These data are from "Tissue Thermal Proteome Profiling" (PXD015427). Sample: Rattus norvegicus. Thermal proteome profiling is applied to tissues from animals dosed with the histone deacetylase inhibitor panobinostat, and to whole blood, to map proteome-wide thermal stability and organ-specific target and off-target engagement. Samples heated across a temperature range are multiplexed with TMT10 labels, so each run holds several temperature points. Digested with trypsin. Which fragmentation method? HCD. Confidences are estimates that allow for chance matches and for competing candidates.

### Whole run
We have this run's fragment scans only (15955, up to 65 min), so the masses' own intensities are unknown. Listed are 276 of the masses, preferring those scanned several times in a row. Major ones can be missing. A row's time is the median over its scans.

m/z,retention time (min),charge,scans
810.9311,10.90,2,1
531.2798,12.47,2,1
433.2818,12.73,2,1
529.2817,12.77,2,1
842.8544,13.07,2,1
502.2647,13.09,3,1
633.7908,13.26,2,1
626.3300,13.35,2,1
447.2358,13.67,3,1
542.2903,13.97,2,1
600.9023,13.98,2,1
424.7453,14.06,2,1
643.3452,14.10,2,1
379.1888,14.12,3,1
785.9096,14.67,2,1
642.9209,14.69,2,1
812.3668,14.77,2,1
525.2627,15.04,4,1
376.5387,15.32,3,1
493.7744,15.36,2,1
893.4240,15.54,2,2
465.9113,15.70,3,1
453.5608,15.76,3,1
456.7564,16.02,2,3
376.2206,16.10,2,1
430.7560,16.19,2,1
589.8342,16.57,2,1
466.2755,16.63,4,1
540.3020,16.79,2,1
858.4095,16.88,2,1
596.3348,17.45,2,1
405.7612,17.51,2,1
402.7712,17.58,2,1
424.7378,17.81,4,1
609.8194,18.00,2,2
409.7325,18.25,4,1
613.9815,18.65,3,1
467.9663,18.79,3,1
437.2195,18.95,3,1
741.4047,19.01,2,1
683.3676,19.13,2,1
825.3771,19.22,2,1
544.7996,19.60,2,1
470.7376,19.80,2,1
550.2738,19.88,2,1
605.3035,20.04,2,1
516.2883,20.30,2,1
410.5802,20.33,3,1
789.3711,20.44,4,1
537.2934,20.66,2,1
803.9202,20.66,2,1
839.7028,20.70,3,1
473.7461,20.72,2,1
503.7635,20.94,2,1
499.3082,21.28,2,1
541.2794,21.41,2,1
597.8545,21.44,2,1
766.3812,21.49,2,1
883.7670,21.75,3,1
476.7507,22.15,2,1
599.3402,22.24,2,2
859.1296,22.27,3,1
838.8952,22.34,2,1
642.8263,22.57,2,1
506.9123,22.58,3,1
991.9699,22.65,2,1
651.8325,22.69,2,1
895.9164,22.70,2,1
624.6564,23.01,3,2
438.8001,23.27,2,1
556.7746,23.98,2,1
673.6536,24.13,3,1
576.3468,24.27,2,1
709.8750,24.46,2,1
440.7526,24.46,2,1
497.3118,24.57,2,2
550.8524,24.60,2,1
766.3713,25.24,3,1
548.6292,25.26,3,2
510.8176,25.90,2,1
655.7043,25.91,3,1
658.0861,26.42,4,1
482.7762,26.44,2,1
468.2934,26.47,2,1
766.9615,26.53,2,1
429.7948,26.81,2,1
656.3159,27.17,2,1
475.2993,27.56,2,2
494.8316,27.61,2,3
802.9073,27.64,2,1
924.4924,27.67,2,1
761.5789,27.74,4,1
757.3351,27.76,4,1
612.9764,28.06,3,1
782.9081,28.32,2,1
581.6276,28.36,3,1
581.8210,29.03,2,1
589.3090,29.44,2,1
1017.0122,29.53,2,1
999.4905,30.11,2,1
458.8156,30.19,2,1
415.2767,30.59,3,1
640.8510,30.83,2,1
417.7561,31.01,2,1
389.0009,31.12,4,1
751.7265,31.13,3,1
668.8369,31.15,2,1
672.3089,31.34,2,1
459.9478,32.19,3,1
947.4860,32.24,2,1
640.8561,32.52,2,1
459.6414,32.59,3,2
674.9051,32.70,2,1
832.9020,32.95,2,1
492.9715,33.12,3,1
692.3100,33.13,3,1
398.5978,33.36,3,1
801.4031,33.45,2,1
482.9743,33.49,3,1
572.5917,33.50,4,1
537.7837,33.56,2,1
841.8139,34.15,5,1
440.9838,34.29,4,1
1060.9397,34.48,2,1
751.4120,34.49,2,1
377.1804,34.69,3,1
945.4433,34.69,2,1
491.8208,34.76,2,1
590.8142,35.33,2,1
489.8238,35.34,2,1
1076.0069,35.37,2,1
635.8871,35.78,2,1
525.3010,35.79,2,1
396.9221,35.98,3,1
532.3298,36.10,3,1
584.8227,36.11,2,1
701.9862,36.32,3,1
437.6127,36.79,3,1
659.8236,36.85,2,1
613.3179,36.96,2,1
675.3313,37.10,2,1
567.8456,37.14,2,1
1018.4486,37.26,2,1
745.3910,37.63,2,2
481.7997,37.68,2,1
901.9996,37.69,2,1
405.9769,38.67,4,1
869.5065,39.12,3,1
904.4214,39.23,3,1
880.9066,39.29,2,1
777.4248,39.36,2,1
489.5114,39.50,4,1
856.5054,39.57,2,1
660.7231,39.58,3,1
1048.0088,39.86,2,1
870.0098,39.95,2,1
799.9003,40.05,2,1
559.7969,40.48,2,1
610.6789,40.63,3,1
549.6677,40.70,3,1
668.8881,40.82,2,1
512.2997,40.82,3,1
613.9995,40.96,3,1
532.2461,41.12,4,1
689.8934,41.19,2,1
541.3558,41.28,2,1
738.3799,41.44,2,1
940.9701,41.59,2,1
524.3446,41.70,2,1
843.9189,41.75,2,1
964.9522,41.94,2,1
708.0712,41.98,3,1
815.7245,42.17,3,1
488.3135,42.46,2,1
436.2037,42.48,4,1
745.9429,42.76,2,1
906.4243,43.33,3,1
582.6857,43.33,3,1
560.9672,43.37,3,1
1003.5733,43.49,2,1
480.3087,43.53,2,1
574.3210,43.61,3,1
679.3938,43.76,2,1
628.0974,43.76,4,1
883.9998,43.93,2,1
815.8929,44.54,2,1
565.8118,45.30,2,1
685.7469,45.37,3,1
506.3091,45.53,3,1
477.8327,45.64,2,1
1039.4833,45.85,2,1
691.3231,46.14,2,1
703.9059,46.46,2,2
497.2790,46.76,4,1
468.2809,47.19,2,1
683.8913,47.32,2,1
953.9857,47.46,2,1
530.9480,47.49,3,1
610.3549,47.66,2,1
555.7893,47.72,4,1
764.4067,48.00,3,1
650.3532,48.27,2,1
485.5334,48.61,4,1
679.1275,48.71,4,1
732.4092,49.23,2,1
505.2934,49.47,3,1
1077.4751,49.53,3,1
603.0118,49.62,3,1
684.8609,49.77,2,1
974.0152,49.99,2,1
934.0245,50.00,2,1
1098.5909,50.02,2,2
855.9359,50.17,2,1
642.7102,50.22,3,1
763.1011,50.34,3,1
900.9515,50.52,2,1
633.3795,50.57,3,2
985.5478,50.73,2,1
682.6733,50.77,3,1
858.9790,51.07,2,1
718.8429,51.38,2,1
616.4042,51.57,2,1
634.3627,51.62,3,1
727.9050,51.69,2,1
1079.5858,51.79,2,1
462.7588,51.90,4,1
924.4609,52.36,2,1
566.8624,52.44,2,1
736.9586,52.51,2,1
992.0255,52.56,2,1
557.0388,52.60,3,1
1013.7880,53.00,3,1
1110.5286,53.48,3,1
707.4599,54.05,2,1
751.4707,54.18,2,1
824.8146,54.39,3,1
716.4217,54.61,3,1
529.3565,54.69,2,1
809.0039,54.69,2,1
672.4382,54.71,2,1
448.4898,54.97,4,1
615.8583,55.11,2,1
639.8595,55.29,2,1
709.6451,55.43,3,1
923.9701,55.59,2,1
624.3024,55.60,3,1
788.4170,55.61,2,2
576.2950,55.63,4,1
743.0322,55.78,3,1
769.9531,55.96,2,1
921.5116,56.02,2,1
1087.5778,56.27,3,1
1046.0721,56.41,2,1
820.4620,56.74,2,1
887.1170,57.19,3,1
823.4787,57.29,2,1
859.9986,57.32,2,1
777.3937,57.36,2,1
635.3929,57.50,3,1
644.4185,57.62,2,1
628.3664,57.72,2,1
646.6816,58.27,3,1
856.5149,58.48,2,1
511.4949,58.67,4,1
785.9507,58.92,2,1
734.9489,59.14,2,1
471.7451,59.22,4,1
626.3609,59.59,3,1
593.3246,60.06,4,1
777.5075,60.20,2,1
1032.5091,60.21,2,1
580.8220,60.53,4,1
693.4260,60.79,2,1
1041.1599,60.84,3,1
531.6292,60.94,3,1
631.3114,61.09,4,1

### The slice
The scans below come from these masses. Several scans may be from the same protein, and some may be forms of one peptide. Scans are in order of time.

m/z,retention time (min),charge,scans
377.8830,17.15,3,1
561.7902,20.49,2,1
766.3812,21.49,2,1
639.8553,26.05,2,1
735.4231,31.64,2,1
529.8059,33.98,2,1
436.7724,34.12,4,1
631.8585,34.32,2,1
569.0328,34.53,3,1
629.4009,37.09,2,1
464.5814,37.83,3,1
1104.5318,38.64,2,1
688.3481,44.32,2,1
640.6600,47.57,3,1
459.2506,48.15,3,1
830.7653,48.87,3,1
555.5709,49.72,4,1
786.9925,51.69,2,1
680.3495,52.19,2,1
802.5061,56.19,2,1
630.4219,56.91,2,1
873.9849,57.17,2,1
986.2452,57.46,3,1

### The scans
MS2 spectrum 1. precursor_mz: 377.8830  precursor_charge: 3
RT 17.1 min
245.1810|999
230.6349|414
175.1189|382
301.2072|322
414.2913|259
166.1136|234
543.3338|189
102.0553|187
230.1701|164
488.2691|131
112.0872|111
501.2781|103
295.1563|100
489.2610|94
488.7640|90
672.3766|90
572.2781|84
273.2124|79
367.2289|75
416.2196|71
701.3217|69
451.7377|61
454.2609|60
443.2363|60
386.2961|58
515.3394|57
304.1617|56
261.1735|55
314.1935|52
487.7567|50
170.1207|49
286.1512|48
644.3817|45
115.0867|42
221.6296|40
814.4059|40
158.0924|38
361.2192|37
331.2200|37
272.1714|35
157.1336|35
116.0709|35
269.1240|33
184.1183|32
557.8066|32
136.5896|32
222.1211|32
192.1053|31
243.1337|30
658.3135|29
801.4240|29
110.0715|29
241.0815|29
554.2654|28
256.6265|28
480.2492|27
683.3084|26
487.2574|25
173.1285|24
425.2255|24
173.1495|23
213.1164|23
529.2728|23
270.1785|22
Peak labels: 175.12 = y1; 331.22 = y2; 166.11 = y2++; 230.63 = y3++; 295.16 = y4++; 416.22 = y6++; 301.21 = b1; 414.29 = b2; 543.33 = b3; 672.38 = b4; 801.42 = b5; 158.09 = y1-NH3; 314.19 = y2-NH3; 443.24 = y3-NH3; 221.63 = y3-H2O++; 222.12 = y3-NH3++; 572.28 = y4-NH3; 286.15 = y4-H2O++; 701.32 = y5-NH3; 814.41 = y6-NH3; 273.21 = a1; 386.30 = a2; 515.34 = a3; 644.38 = a4; 243.13 = LE internal; 102.06 = imm(E); 112.09 = imm(R-NH3); 230.17 = intact tag
Peptide matches:
* [+229.1629]-ALEEERR (0.99)

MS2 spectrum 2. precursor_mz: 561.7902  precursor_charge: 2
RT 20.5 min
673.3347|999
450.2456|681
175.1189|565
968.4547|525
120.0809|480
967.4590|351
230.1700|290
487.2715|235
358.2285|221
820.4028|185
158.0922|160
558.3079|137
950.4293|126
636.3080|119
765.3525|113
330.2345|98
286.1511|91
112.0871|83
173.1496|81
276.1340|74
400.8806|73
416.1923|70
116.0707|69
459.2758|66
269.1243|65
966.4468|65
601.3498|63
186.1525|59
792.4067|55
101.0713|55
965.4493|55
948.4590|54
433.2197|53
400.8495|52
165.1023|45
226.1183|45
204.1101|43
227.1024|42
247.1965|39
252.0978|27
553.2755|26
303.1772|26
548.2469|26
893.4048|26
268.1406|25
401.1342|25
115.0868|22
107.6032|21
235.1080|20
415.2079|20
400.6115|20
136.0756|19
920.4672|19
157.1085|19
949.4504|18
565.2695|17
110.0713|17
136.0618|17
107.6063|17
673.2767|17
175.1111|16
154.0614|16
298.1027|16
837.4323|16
Peak labels: 175.12 = y1; 303.18 = y2; 450.25 = y3; 565.27 = y4; 636.31 = y5; 765.35 = y6; 358.23 = b1; 487.27 = b2; 558.31 = b3; 673.33 = b4; 820.40 = b5; 948.46 = b6; 157.11 = y1-H2O; 158.09 = y1-NH3; 286.15 = y2-NH3; 433.22 = y3-NH3; 548.25 = y4-NH3; 330.23 = a1; 459.28 = a2; 792.41 = a5; 920.47 = a6; 553.28 = prec-NH3++; 276.13 = FQ internal; 101.07 = imm(Q); 112.09 = imm(R-NH3); 120.08 = imm(F); 230.17 = intact tag
Peptide matches:
* [+229.1629]-QEADFQR (0.99)

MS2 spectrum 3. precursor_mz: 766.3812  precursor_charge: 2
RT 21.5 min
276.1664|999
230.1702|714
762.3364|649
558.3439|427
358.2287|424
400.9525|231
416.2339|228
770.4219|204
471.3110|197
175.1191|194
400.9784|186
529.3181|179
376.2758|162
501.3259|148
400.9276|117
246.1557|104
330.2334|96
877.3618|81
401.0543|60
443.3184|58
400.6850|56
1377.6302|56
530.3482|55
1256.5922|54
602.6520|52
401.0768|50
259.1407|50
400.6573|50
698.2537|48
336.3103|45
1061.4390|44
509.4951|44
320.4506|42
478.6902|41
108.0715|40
Peak labels: 175.12 = y1; 276.17 = y2; 762.34 = y7; 877.36 = y8; 1061.44 = y10; 358.23 = b1; 471.31 = b2; 558.34 = b3; 770.42 = b5; 1256.59 = b10; 259.14 = y2-NH3; 330.23 = a1; 443.32 = a2; 530.35 = a3; 230.17 = intact tag
Peptide matches:
* [+229.1629]-QLSPN[+0.9840]GGQEDTR (0.99)

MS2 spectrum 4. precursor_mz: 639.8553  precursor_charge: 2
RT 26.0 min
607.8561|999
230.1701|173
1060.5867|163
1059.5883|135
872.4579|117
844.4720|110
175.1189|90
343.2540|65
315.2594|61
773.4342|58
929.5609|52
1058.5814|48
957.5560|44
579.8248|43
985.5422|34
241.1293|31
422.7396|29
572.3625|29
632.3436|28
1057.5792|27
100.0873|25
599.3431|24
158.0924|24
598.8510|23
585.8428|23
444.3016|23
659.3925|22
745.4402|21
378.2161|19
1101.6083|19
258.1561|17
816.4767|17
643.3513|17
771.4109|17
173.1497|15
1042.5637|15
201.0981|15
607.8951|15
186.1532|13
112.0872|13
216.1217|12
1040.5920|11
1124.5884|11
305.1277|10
Peak labels: 175.12 = y1; 343.25 = b1; 444.30 = b2; 572.36 = b3; 659.39 = b4; 773.43 = b5; 844.47 = b6; 957.56 = b7; 158.09 = y1-NH3; 258.16 = y2-CH4SO; 305.13 = y2-NH3; 643.35 = y6-CH4SO; 771.41 = y7-CH4SO; 872.46 = y8-CH4SO; 1040.59 = b8-CH4SO; 315.26 = a1; 745.44 = a5; 816.48 = a6; 929.56 = a7; 607.86 = prec-CH4SO++; 112.09 = imm(R-NH3); 230.17 = intact tag
Peptide matches:
* [+229.1629]-ITQSNAIM[+15.9949]R (0.99)

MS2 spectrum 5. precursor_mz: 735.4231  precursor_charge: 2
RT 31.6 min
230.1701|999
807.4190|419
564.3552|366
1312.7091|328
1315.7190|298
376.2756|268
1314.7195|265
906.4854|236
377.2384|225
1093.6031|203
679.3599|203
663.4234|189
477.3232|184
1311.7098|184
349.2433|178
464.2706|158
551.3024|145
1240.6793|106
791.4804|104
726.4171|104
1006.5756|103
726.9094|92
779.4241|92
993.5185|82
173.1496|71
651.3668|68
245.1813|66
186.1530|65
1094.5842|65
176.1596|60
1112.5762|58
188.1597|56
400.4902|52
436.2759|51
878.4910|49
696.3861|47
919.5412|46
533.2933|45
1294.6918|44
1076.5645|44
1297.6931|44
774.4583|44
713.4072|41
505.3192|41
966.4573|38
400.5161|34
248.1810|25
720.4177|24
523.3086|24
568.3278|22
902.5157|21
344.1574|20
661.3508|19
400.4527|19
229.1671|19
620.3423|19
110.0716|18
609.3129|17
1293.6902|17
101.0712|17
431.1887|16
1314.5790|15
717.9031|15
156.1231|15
Peak labels: 376.28 = y1; 477.32 = y2; 564.36 = y3; 663.42 = y4; 791.48 = y5; 919.54 = y6; 1006.58 = y7; 1093.60 = y8; 377.24 = b1; 464.27 = b2; 551.30 = b3; 679.36 = b4; 807.42 = b5; 906.49 = b6; 993.52 = b7; 774.46 = y5-NH3; 902.52 = y6-NH3; 533.29 = b3-H2O; 661.35 = b4-H2O; 1076.56 = b8-H2O; 349.24 = a1; 436.28 = a2; 523.31 = a3; 651.37 = a4; 779.42 = a5; 878.49 = a6; 726.42 = prec-H2O++; 726.91 = prec-NH3++; 344.16 = SQQ internal; 431.19 = SSQQ internal; 101.07 = imm(Q); 230.17 = intact tag
Peptide matches:
* [+229.1629]-FSSQQVSTK[+229.1629] (0.99)

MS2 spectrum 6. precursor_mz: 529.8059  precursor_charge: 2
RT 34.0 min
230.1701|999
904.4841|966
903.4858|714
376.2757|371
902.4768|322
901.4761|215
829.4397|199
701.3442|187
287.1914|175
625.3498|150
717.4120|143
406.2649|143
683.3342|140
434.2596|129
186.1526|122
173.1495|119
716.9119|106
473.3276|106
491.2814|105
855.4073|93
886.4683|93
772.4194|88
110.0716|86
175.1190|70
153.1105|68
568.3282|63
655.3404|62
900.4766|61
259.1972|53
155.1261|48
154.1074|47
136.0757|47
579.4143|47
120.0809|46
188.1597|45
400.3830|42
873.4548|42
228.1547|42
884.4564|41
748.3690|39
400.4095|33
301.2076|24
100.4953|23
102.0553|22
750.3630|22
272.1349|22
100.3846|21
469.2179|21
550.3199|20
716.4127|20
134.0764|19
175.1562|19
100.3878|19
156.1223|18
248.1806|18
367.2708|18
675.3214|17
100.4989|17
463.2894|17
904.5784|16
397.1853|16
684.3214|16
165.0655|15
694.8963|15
Peak labels: none
Peptide matches: no reliable match

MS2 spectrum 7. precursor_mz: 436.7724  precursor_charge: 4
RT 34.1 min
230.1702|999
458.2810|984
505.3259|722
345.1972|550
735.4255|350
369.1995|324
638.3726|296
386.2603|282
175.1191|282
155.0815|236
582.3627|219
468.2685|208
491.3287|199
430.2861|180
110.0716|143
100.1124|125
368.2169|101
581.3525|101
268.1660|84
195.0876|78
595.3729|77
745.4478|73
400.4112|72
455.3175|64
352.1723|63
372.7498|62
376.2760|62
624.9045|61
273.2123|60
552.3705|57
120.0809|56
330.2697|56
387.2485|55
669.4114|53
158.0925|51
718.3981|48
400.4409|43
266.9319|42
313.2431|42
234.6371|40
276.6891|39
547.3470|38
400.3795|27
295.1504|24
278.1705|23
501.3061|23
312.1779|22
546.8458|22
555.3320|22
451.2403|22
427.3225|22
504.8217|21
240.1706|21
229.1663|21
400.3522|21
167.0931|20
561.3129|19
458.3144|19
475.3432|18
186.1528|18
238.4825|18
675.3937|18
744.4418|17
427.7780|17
Peak labels: 175.12 = y1; 312.18 = y2; 369.20 = y3; 468.27 = y4; 234.64 = y4++; 581.35 = y5; 638.37 = y6; 735.43 = y7; 368.22 = y7++; 546.85 = y8++; 595.37 = y9++; 345.20 = b1; 458.28 = b2; 555.33 = b3; 505.33 = b5++; 582.36 = b7++; 158.09 = y1-NH3; 295.15 = y2-NH3; 352.17 = y3-NH3; 451.24 = y4-NH3; 718.40 = y7-NH3; 430.29 = a2; 155.08 = PG internal; 167.09 = GH-CO internal; 195.09 = GH internal; 268.17 = PGL internal; 427.32 = PK[+229.1629]-CO internal; 455.32 = PK[+229.1629] internal; 552.37 = PPK[+229.1629] internal; 561.31 = PGLVGH internal; 110.07 = imm(H); 230.17 = intact tag
Peptide matches:
* [+229.1629]-DLPPK[+229.1629]PGLVGHR (0.99)

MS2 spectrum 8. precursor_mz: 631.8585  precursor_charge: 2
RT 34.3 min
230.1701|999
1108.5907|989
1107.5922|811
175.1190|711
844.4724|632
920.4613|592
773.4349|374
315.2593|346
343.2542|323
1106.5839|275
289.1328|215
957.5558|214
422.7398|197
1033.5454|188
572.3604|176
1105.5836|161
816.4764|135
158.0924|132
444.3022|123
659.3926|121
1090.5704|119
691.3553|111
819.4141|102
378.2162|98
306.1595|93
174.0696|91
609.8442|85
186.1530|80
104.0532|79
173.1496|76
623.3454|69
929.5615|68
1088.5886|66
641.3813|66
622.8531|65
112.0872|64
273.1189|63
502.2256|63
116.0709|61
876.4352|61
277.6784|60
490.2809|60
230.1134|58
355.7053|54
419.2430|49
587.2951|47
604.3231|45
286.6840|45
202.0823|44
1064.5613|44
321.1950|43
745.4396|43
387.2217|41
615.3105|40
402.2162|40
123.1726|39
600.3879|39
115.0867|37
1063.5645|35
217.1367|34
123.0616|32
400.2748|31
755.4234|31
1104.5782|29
Against scan 4, the neutral mass is about 15.99 Da lighter. Recurring here: scan 4's b1, b2, b3, b4, b5, b6, b7 and y1.
Peak labels: 175.12 = y1; 306.16 = y2; 419.24 = y3; 490.28 = y4; 604.32 = y5; 691.36 = y6; 819.41 = y7; 920.46 = y8; 343.25 = b1; 444.30 = b2; 572.36 = b3; 659.39 = b4; 773.43 = b5; 844.47 = b6; 957.56 = b7; 1088.59 = b8; 158.09 = y1-NH3; 289.13 = y2-NH3; 402.22 = y3-NH3; 587.30 = y5-NH3; 641.38 = b4-H2O; 755.42 = b5-H2O; 315.26 = a1; 745.44 = a5; 816.48 = a6; 929.56 = a7; 622.85 = prec-H2O++; 623.35 = prec-NH3++; 202.08 = SN internal; 230.11 = TQ internal; 273.12 = SNA internal; 104.05 = imm(M); 112.09 = imm(R-NH3); 230.17 = intact tag
Peptide matches:
* [+229.1629]-ITQSNAIMR (0.99)

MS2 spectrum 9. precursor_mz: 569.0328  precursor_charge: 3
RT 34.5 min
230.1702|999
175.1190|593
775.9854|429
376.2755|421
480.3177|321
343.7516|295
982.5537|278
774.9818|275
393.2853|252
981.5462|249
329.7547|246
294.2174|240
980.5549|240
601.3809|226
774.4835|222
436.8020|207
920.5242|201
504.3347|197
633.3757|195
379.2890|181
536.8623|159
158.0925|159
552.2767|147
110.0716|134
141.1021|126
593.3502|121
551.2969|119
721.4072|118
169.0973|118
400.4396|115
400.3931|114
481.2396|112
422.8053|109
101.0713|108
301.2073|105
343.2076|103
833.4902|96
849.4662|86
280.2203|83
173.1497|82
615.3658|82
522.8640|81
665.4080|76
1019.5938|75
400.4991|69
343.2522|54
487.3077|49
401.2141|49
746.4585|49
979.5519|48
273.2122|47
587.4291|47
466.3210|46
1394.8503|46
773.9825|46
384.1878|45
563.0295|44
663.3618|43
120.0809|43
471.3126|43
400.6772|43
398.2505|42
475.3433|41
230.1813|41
Peak labels: 376.28 = y1; 504.33 = y2; 633.38 = y3; 1019.59 = y7; 587.43 = b1; 294.22 = b1++; 343.75 = b2++; 536.86 = b6++; 601.38 = b7++; 665.41 = b8++; 487.31 = y2-NH3; 615.37 = y3-H2O; 563.03 = prec-H2O+++; 101.07 = imm(Q); 230.17 = intact tag
Peptide matches:
* [+229.1629]-K[+229.1629]VSISVEQK[+229.1629] (0.25)
* [+229.1629]-K[+229.1629]VSISEVQK[+229.1629] (0.15)

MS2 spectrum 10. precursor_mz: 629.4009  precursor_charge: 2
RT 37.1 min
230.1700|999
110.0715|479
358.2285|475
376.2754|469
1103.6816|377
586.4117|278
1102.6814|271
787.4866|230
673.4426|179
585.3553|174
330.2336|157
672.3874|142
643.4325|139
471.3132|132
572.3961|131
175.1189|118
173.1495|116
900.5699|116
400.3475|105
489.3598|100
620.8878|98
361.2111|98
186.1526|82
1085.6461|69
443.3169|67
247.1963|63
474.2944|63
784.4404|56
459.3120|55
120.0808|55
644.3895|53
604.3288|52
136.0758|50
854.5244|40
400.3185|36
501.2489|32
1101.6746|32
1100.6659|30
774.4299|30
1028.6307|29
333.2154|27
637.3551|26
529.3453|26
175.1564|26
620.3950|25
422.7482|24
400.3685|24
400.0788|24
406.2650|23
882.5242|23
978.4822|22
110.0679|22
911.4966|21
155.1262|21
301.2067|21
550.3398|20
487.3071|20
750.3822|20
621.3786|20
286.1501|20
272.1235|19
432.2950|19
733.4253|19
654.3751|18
Peak labels: 376.28 = y1; 489.36 = y2; 586.41 = y3; 673.44 = y4; 787.49 = y5; 900.57 = y6; 358.23 = b1; 471.31 = b2; 585.36 = b3; 672.39 = b4; 882.52 = b6; 654.38 = b4-H2O; 330.23 = a1; 443.32 = a2; 644.39 = a4; 854.52 = a6; 620.40 = prec-H2O++; 620.89 = prec-NH3++; 230.17 = intact tag
Peptide matches:
* [+229.1629]-QINSPLK[+229.1629] (0.99)
Probable co-eluting peptide: [+229.1629]-MIYASSK[+229.1629]/2 at m/z 629.37, with 474.29 = b2; 550.34 = y3; 621.38 = y4; 637.36 = b3; 784.44 = y5

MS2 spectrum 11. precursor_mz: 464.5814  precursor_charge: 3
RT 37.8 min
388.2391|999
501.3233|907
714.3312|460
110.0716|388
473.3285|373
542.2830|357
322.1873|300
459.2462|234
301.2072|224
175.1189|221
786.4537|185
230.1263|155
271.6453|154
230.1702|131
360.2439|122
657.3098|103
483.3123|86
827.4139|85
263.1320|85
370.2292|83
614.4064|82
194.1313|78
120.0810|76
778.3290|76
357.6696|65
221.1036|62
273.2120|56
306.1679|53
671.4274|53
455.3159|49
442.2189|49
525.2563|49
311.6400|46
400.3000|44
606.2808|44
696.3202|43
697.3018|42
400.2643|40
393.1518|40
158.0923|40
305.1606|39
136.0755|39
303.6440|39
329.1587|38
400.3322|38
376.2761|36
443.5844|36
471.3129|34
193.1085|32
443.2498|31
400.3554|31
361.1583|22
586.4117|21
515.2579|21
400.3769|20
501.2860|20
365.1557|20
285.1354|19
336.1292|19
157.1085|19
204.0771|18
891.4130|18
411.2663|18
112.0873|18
Peak labels: 175.12 = y1; 322.19 = y2; 459.25 = y3; 230.13 = y3++; 606.28 = y4; 303.64 = y4++; 361.16 = y5++; 778.33 = y6; 891.41 = y7; 301.21 = b1; 388.24 = b2; 501.32 = b3; 614.41 = b4; 671.43 = b5; 786.45 = b6; 157.11 = y1-H2O; 158.09 = y1-NH3; 305.16 = y2-NH3; 442.22 = y3-NH3; 542.28 = y4-CH4SO; 271.65 = y4-CH4SO++; 657.31 = y5-CH4SO; 329.16 = y5-CH4SO++; 714.33 = y6-CH4SO; 827.41 = y7-CH4SO; 370.23 = b2-H2O; 483.31 = b3-H2O; 273.21 = a1; 360.24 = a2; 473.33 = a3; 586.41 = a4; 443.25 = prec-CH4SO+++; 285.14 = HF internal; 110.07 = imm(H); 112.09 = imm(R-NH3); 120.08 = imm(F); 230.17 = intact tag; 443.58 = prec-CH4SO+++ isotope
Peptide matches:
* [+229.1629]-ASLLGDM[+15.9949]HFR (0.99)

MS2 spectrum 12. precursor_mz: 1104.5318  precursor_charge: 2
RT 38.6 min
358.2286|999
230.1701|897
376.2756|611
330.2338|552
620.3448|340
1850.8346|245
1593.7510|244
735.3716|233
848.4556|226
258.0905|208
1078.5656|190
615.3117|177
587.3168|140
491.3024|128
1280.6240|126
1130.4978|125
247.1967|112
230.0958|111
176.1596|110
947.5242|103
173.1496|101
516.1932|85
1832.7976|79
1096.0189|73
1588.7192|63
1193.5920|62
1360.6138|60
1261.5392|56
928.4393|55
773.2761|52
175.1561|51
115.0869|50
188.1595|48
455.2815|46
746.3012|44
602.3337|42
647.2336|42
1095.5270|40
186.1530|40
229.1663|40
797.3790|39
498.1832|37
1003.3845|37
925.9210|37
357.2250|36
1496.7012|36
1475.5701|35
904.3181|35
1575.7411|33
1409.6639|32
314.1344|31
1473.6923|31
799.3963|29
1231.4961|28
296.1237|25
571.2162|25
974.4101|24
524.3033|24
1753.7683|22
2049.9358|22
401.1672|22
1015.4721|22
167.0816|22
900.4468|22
Peak labels: 376.28 = y1; 491.30 = y2; 620.34 = y3; 735.37 = y4; 848.46 = y5; 947.52 = y6; 1078.57 = y7; 1193.59 = y8; 1280.62 = y9; 1409.66 = y10; 1496.70 = y11; 1593.75 = y12; 797.38 = y12++; 1753.77 = y13; 1850.83 = y14; 925.92 = y14++; 358.23 = b1; 455.28 = b2; 615.31 = b3; 799.40 = b5; 928.44 = b6; 1015.47 = b7; 1130.50 = b8; 1261.54 = b9; 1360.61 = b10; 1473.69 = b11; 1588.72 = b12; 1832.80 = b14; 602.33 = y3-H2O; 1575.74 = y12-H2O; 330.23 = a1; 587.32 = a3; 900.45 = a6; 1095.53 = prec-H2O++; 1096.02 = prec-NH3++; 230.10 = PC[+57.0215]-CO internal; 258.09 = PC[+57.0215] internal; 296.12 = PSE-H2O internal; 314.13 = PSE internal; 401.17 = PSES internal; 516.19 = PSESD internal; 571.22 = PC[+57.0215]PSE internal; 647.23 = PSESDM internal; 230.17 = intact tag
Peptide matches:
* [+229.1629]-QPC[+57.0215]PSESDMVIDEDK[+229.1629] (0.99)

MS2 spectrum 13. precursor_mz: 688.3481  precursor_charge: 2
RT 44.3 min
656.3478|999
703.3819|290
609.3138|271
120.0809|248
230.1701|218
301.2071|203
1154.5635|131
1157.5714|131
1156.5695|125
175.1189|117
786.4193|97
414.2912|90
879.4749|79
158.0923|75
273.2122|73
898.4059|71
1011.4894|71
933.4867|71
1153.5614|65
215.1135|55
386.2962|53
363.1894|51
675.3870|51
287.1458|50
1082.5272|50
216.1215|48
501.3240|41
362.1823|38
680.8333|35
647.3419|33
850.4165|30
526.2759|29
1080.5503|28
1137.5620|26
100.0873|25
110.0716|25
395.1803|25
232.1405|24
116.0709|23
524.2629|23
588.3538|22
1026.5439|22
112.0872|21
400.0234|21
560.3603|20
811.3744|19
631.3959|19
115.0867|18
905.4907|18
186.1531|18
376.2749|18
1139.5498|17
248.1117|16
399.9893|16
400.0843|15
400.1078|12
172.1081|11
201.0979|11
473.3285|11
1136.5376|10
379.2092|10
Peak labels: 175.12 = y1; 232.14 = y2; 379.21 = y3; 526.28 = y4; 301.21 = b1; 414.29 = b2; 501.32 = b3; 588.35 = b4; 703.38 = b5; 850.42 = b6; 158.09 = y1-NH3; 215.11 = y2-NH3; 362.18 = y3-NH3; 609.31 = y5-CH4SO; 811.37 = y7-CH4SO; 898.41 = y8-CH4SO; 1011.49 = y9-CH4SO; 786.42 = b6-CH4SO; 933.49 = b7-CH4SO; 1080.55 = b8-CH4SO; 273.21 = a1; 386.30 = a2; 473.33 = a3; 560.36 = a4; 675.39 = a5; 656.35 = prec-CH4SO++; 112.09 = imm(R-NH3); 120.08 = imm(F); 230.17 = intact tag
Peptide matches:
* [+229.1629]-AISSDM[+15.9949]FFGR (0.99)

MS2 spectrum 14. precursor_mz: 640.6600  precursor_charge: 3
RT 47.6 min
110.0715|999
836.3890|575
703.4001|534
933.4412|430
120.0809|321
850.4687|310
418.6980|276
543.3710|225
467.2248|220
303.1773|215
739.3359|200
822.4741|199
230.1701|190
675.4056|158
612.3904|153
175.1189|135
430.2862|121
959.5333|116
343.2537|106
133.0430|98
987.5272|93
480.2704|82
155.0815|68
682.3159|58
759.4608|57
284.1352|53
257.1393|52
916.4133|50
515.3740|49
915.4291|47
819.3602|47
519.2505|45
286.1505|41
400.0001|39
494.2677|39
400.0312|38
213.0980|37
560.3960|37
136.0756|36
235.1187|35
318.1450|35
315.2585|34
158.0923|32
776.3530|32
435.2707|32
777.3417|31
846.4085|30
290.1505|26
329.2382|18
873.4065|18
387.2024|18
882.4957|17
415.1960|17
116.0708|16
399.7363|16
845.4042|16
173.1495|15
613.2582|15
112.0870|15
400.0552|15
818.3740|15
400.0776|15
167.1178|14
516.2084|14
Peak labels: 175.12 = y1; 303.18 = y2; 519.25 = y4; 682.32 = y5; 739.34 = y6; 836.39 = y7; 418.70 = y7++; 933.44 = y8; 467.22 = y8++; 343.25 = b1; 430.29 = b2; 543.37 = b3; 703.40 = b4; 850.47 = b5; 987.53 = b6; 494.27 = b6++; 158.09 = y1-NH3; 286.15 = y2-NH3; 415.20 = y3-NH3; 818.37 = y7-H2O; 819.36 = y7-NH3; 915.43 = y8-H2O; 916.41 = y8-NH3; 315.26 = a1; 515.37 = a3; 675.41 = a4; 822.47 = a5; 959.53 = a6; 155.08 = PG internal; 235.12 = HP internal; 318.15 = PGY internal; 110.07 = imm(H); 112.09 = imm(R-NH3); 120.08 = imm(F); 133.04 = imm(C(cam)); 136.08 = imm(Y); 230.17 = intact tag
Peptide matches:
* [+229.1629]-LSLC[+57.0215]FHPPGYSEQR (0.99)

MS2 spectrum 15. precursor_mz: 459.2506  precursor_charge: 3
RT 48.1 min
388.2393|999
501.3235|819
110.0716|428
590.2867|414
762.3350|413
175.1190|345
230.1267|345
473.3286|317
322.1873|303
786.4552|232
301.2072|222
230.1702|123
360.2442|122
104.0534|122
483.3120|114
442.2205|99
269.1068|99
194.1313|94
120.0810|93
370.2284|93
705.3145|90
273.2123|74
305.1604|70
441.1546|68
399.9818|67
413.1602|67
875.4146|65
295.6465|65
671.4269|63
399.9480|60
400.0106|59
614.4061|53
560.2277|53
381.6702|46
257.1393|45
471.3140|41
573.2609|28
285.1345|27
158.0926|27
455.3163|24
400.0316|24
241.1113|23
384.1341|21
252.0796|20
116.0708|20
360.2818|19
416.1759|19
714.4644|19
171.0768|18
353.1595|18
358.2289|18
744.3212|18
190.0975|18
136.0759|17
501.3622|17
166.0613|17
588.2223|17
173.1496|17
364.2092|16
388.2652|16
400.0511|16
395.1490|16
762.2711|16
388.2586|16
Compared with scan 11, the neutral mass is about 15.99 Da lighter. The peaks in common include scan 11's b2, b3, b4, b5, b6, y1, y2 and y3++. Shifted by that mass, divided by the ion's charge: that scan's y4 to 590.29, y4++ to 295.65, y5++ to 353.16, y6 to 762.34, y7 to 875.41.
Peak labels: 175.12 = y1; 322.19 = y2; 230.13 = y3++; 590.29 = y4; 295.65 = y4++; 705.31 = y5; 353.16 = y5++; 762.34 = y6; 381.67 = y6++; 875.41 = y7; 301.21 = b1; 388.24 = b2; 501.32 = b3; 614.41 = b4; 671.43 = b5; 786.46 = b6; 158.09 = y1-NH3; 305.16 = y2-NH3; 442.22 = y3-NH3; 573.26 = y4-NH3; 744.32 = y6-H2O; 370.23 = b2-H2O; 483.31 = b3-H2O; 273.21 = a1; 360.24 = a2; 473.33 = a3; 241.11 = MH-CO internal; 257.14 = HF-CO internal; 269.11 = MH internal; 285.13 = HF internal; 384.13 = DMH internal; 416.18 = MHF internal; 441.15 = GDMH internal; 104.05 = imm(M); 110.07 = imm(H); 120.08 = imm(F); 230.17 = intact tag
Peptide matches:
* [+229.1629]-ASLLGDMHFR (0.99)

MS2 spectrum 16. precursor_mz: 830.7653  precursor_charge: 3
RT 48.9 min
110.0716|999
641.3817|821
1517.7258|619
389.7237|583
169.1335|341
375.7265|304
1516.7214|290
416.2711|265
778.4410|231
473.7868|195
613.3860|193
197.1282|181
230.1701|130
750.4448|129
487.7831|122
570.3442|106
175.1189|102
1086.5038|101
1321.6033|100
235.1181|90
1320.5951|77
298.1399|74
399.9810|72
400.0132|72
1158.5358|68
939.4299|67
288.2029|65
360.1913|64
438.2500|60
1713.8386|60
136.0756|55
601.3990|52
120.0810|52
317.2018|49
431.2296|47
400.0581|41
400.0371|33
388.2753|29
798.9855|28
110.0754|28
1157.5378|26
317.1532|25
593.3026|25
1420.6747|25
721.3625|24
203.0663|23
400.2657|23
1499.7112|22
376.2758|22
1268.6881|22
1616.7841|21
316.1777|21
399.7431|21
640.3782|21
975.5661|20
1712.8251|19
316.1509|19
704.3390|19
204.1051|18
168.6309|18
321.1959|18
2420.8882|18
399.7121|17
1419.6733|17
Peak labels: 175.12 = y1; 593.30 = y5; 721.36 = y6; 939.43 = y8; 1086.50 = y9; 1157.54 = y10; 1320.60 = y11; 1419.67 = y12; 1516.72 = y13; 317.20 = b1; 416.27 = b2; 570.34 = b4; 641.38 = b5; 778.44 = b6; 389.72 = b6++; 438.25 = b7++; 487.78 = b8++; 704.34 = y6-NH3; 388.28 = a2; 613.39 = a5; 750.44 = a6; 169.13 = VP-CO internal; 197.13 = VP internal; 235.12 = HP internal; 360.19 = PVY internal; 431.23 = PVYA internal; 110.07 = imm(H); 120.08 = imm(F); 136.08 = imm(Y); 230.17 = intact tag; 1321.60 = y11 isotope; 1420.67 = y12 isotope
Peptide matches:
* [+229.1629]-SVPGAHPVPVYAFSMQGPTYR (0.99)

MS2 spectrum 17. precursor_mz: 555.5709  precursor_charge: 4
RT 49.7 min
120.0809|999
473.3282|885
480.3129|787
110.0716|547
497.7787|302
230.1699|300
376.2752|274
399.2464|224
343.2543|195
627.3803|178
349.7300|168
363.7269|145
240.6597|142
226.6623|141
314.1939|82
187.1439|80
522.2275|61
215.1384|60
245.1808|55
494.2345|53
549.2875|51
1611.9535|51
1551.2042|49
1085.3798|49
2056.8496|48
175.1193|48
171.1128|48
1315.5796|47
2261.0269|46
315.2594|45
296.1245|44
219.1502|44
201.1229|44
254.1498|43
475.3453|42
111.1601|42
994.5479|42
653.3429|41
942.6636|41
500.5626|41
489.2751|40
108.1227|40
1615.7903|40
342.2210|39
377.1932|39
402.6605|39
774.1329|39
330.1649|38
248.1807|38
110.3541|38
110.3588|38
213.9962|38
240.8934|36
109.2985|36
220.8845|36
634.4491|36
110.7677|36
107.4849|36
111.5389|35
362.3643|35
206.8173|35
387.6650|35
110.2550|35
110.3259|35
Peak labels: 376.28 = y1; 473.33 = y2; 994.55 = y7; 497.78 = y7++; 343.25 = b1; 480.31 = b2; 240.66 = b2++; 627.38 = b3; 314.19 = b3++; 363.73 = b4++; 399.25 = b5++; 315.26 = a1; 171.11 = VA internal; 187.14 = TL-CO internal; 201.12 = VT internal; 215.14 = TL internal; 330.16 = TLD internal; 522.23 = PDTAH internal; 110.07 = imm(H); 120.08 = imm(F); 230.17 = intact tag
Peptide matches:
* [+229.1629]-LHFVAVTLDPDTAHPK[+229.1629] (0.99)

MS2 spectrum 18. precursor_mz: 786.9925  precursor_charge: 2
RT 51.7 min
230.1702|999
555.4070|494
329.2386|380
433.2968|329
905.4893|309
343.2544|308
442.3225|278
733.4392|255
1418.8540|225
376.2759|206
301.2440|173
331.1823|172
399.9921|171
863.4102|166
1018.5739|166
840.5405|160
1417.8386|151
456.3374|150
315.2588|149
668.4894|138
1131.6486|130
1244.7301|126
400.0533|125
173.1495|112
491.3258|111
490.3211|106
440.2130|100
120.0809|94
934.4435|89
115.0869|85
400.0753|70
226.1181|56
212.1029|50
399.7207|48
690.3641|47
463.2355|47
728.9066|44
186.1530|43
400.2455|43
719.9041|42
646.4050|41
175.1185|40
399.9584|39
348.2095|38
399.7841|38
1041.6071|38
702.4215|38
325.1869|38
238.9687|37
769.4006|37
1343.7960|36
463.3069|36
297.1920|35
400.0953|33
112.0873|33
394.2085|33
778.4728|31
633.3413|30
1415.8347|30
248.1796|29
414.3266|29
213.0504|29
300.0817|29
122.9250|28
Peak labels: 376.28 = y1; 433.30 = y2; 646.41 = y4; 733.44 = y5; 905.49 = y7; 1018.57 = y8; 1131.65 = y9; 1244.73 = y10; 329.24 = b1; 442.32 = b2; 555.41 = b3; 668.49 = b4; 840.54 = b6; 1041.61 = b8; 301.24 = a1; 414.33 = a2; 778.47 = prec-NH3++; 230.17 = intact tag
Peptide matches:
* [+229.1629]-VILIGDSNVGK[+229.1629] (0.98)

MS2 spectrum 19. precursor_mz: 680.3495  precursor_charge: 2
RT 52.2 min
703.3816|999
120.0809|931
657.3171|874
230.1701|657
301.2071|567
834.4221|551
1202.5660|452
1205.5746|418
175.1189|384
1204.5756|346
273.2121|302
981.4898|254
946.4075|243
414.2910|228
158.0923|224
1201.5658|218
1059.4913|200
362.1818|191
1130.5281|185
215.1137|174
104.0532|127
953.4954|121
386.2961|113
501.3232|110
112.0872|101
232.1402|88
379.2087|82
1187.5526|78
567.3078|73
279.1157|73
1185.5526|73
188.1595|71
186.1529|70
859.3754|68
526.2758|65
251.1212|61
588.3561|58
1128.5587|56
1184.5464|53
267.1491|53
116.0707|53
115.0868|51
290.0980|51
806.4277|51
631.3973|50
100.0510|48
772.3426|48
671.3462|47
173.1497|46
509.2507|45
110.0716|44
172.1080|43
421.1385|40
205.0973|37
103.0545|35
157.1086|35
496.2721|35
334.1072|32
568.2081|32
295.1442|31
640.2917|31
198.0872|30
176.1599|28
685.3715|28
Compared with scan 13, this peptide measures about 16.00 Da lighter. Recurring here: scan 13's b2, b3, b4, b5, y1, y2, y3 and y4. Shifted by that mass: scan 13's b6 to 834.42.
Peak labels: 175.12 = y1; 232.14 = y2; 379.21 = y3; 526.28 = y4; 657.32 = y5; 772.34 = y6; 859.38 = y7; 946.41 = y8; 1059.49 = y9; 301.21 = b1; 414.29 = b2; 501.32 = b3; 588.36 = b4; 703.38 = b5; 834.42 = b6; 981.49 = b7; 1128.56 = b8; 157.11 = y1-H2O; 158.09 = y1-NH3; 215.11 = y2-NH3; 362.18 = y3-NH3; 509.25 = y4-NH3; 640.29 = y5-NH3; 685.37 = b5-H2O; 273.21 = a1; 386.30 = a2; 806.43 = a6; 953.50 = a7; 671.35 = prec-H2O++; 205.10 = FG internal; 251.12 = MF-CO internal; 267.15 = FF-CO internal; 279.12 = MF internal; 290.10 = SSD internal; 295.14 = FF internal; 334.11 = SDM internal; 421.14 = SSDM internal; 104.05 = imm(M); 112.09 = imm(R-NH3); 120.08 = imm(F); 230.17 = intact tag
Peptide matches:
* [+229.1629]-AISSDMFFGR (0.99)

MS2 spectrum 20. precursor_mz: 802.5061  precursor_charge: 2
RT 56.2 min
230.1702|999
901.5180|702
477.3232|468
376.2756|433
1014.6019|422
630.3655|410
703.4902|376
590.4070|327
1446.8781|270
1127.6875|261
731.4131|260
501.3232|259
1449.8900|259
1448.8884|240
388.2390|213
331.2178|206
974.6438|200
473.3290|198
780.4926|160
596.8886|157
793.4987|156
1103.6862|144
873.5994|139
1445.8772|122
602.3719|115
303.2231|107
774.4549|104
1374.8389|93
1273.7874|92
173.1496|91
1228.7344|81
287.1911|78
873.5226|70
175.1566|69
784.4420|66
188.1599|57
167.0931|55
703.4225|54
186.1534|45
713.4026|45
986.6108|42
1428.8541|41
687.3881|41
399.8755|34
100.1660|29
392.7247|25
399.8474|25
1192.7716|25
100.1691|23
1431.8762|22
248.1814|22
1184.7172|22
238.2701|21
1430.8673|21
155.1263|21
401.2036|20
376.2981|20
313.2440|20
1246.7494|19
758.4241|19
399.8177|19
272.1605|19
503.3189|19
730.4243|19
Peak labels: 376.28 = y1; 477.32 = y2; 590.41 = y3; 703.49 = y4; 873.60 = y6; 974.64 = y7; 1103.69 = y8; 1273.79 = y10; 331.22 = b1; 388.24 = b2; 501.32 = b3; 630.37 = b4; 731.41 = b5; 901.52 = b7; 1014.60 = b8; 1127.69 = b9; 1228.73 = b10; 713.40 = b5-H2O; 784.44 = b6-H2O; 303.22 = a1; 473.33 = a3; 602.37 = a4; 703.42 = a5; 873.52 = a7; 986.61 = a8; 793.50 = prec-H2O++; 272.16 = TAV internal; 401.20 = GLET internal; 230.17 = intact tag
Peptide matches:
* [+229.1629]-TGLETAVLLTK[+229.1629] (0.99)

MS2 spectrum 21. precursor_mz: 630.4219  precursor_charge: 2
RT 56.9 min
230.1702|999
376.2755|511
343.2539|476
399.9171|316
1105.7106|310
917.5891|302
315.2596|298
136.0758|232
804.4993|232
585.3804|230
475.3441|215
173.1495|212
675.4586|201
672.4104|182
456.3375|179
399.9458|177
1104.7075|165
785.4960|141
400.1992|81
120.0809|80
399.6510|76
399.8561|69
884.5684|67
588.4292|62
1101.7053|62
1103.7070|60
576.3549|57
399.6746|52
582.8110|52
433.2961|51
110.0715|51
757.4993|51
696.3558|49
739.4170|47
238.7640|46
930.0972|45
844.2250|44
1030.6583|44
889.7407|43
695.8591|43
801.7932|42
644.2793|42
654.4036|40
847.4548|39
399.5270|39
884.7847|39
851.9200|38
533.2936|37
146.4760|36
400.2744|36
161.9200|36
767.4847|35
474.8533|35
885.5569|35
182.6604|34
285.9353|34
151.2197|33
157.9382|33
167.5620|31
Peak labels: 376.28 = y1; 475.34 = y2; 588.43 = y3; 675.46 = y4; 804.50 = y5; 917.59 = y6; 343.25 = b1; 456.34 = b2; 585.38 = b3; 672.41 = b4; 785.50 = b5; 884.57 = b6; 654.40 = b4-H2O; 767.48 = b5-H2O; 315.26 = a1; 757.50 = a5; 230.17 = intact tag
Peptide matches:
* [+229.1629]-ILESIVK[+229.1629] (0.99)

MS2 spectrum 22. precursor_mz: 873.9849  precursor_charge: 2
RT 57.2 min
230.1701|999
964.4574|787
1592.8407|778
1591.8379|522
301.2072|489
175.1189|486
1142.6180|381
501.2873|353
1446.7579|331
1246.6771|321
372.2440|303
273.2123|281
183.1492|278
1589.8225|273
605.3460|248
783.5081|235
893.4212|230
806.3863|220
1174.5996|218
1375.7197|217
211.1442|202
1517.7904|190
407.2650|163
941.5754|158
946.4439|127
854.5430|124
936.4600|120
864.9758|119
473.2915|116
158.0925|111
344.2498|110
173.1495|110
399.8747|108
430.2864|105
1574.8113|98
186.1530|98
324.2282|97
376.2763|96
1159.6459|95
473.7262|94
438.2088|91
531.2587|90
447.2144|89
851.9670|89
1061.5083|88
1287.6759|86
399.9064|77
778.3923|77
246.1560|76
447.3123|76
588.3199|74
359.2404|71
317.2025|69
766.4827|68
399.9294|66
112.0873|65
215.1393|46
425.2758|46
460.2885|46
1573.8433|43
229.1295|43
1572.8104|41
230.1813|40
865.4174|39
Peak labels: 175.12 = y1; 246.16 = y2; 359.24 = y3; 460.29 = y4; 783.51 = y7; 854.54 = y8; 941.58 = y9; 1159.65 = y10; 1246.68 = y11; 1375.72 = y12; 1446.76 = y13; 301.21 = b1; 372.24 = b2; 501.29 = b3; 588.32 = b4; 806.39 = b5; 893.42 = b6; 964.46 = b7; 1061.51 = b8; 1174.60 = b9; 1287.68 = b10; 158.09 = y1-NH3; 229.13 = y2-NH3; 766.48 = y7-NH3; 1142.62 = y10-NH3; 946.44 = b7-H2O; 273.21 = a1; 344.25 = a2; 473.29 = a3; 778.39 = a5; 936.46 = a7; 864.98 = prec-H2O++; 183.15 = PI-CO internal; 211.14 = PI internal; 215.14 = LT internal; 324.23 = PIL internal; 425.28 = PILT internal; 112.09 = imm(R-NH3); 230.17 = intact tag
Peptide matches:
* [+229.1629]-AAESW[+31.9898]SAPILTLAR (0.90)

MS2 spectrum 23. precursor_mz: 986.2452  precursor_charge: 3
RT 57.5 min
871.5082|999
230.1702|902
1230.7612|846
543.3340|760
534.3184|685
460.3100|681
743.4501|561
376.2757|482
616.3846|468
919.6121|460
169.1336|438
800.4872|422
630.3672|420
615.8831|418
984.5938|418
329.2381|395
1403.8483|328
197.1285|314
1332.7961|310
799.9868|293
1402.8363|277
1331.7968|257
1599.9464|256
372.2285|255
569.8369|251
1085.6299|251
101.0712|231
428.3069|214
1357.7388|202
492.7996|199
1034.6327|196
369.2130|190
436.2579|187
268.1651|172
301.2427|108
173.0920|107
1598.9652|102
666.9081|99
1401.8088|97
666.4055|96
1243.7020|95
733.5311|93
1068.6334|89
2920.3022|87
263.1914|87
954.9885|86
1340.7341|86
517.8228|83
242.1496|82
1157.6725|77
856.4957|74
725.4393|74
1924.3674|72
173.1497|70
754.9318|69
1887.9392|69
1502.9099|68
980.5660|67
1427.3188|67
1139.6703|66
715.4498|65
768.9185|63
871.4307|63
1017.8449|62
Peak labels: 376.28 = y1; 733.53 = y2; 919.61 = y3; 460.31 = y3++; 1034.63 = y4; 517.82 = y4++; 1230.76 = y6; 615.88 = y6++; 1331.80 = y7; 666.41 = y7++; 1402.84 = y8; 1598.97 = y10; 799.99 = y10++; 329.24 = b1; 428.31 = b2; 543.33 = b3; 630.37 = b4; 743.45 = b5; 871.51 = b6; 984.59 = b7; 1085.63 = b8; 1243.70 = b10; 1357.74 = b11; 725.44 = b5-H2O; 1340.73 = b11-NH3; 301.24 = a1; 715.45 = a5; 169.13 = PV-CO internal; 173.09 = TA internal; 197.13 = PV internal; 242.15 = LQ internal; 268.17 = PVA internal; 369.21 = PVAT internal; 101.07 = imm(Q); 230.17 = intact tag; 616.38 = y6++ isotope; 666.91 = y7++ isotope; 800.49 = y10++ isotope; 1332.80 = y7 isotope; 1403.85 = y8 isotope
Peptide matches:
* [+229.1629]-VVDSLQLTASNPVATPVDWK[+229.1629]K[+229.1629] picked at isotope +1 (0.99)

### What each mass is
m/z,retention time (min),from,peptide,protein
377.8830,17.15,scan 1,[+229.1629]-ALEEERR,Ctnnd1
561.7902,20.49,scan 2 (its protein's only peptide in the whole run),[+229.1629]-QEADFQR,Usp6nl (rests on one peptide)
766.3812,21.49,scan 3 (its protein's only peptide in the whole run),[+229.1629]-QLSPN[+0.9840]GGQEDTR,Mapk8ip3 (rests on one peptide)
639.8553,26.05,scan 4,[+229.1629]-ITQSNAIM[+15.9949]R,Gstm1
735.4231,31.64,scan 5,[+229.1629]-FSSQQVSTK[+229.1629],Psip1
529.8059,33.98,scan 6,unassigned,-
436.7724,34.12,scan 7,[+229.1629]-DLPPK[+229.1629]PGLVGHR,Gdpd2
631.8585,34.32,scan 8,[+229.1629]-ITQSNAIMR,Gstm1
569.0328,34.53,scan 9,[+229.1629]-K[+229.1629]VSISVEQK[+229.1629] (only a guess),-
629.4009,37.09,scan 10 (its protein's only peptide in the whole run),[+229.1629]-QINSPLK[+229.1629],Naip6 (rests on one peptide)
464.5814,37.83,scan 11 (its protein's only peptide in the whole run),[+229.1629]-ASLLGDM[+15.9949]HFR,Fxr2 (rests on one peptide)
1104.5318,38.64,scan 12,[+229.1629]-QPC[+57.0215]PSESDMVIDEDK[+229.1629],Psip1
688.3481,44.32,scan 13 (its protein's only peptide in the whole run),[+229.1629]-AISSDM[+15.9949]FFGR,Arfgap2 (rests on one peptide)
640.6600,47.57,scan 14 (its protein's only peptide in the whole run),[+229.1629]-LSLC[+57.0215]FHPPGYSEQR,Gnl1 (rests on one peptide)
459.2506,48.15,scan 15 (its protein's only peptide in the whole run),[+229.1629]-ASLLGDMHFR,Fxr2 (rests on one peptide)
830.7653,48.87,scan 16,[+229.1629]-SVPGAHPVPVYAFSMQGPTYR,Pml
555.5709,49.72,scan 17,[+229.1629]-LHFVAVTLDPDTAHPK[+229.1629],Ermap
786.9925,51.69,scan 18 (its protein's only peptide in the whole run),[+229.1629]-VILIGDSNVGK[+229.1629],Rab19 (rests on one peptide)
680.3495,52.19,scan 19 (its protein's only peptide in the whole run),[+229.1629]-AISSDMFFGR,Arfgap2 (rests on one peptide)
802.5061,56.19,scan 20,[+229.1629]-TGLETAVLLTK[+229.1629],Gdpd2
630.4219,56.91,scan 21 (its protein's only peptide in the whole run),[+229.1629]-ILESIVK[+229.1629],Nsl1 (rests on one peptide)
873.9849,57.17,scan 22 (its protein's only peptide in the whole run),[+229.1629]-AAESW[+31.9898]SAPILTLAR,Rufy1 (rests on one peptide)
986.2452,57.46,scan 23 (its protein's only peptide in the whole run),[+229.1629]-VVDSLQLTASNPVATPVDWK[+229.1629]K[+229.1629] picked at isotope +1,Prdx6 (rests on one peptide)

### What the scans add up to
- Scans 5 and 12: 2 peptides of PC4 and SFRS1-interacting protein (Psip1, Q812D1). These scans cover residues 92-100 and 201-215 of its 528 residues.
- Scans 7 and 20: 2 peptides of Glycerophosphodiester phosphodiesterase domain containing 2 (Predicted), isoform CRA_a (Gdpd2, A6IQ87). These scans cover residues 219-230 and 521-531 of its 538 residues.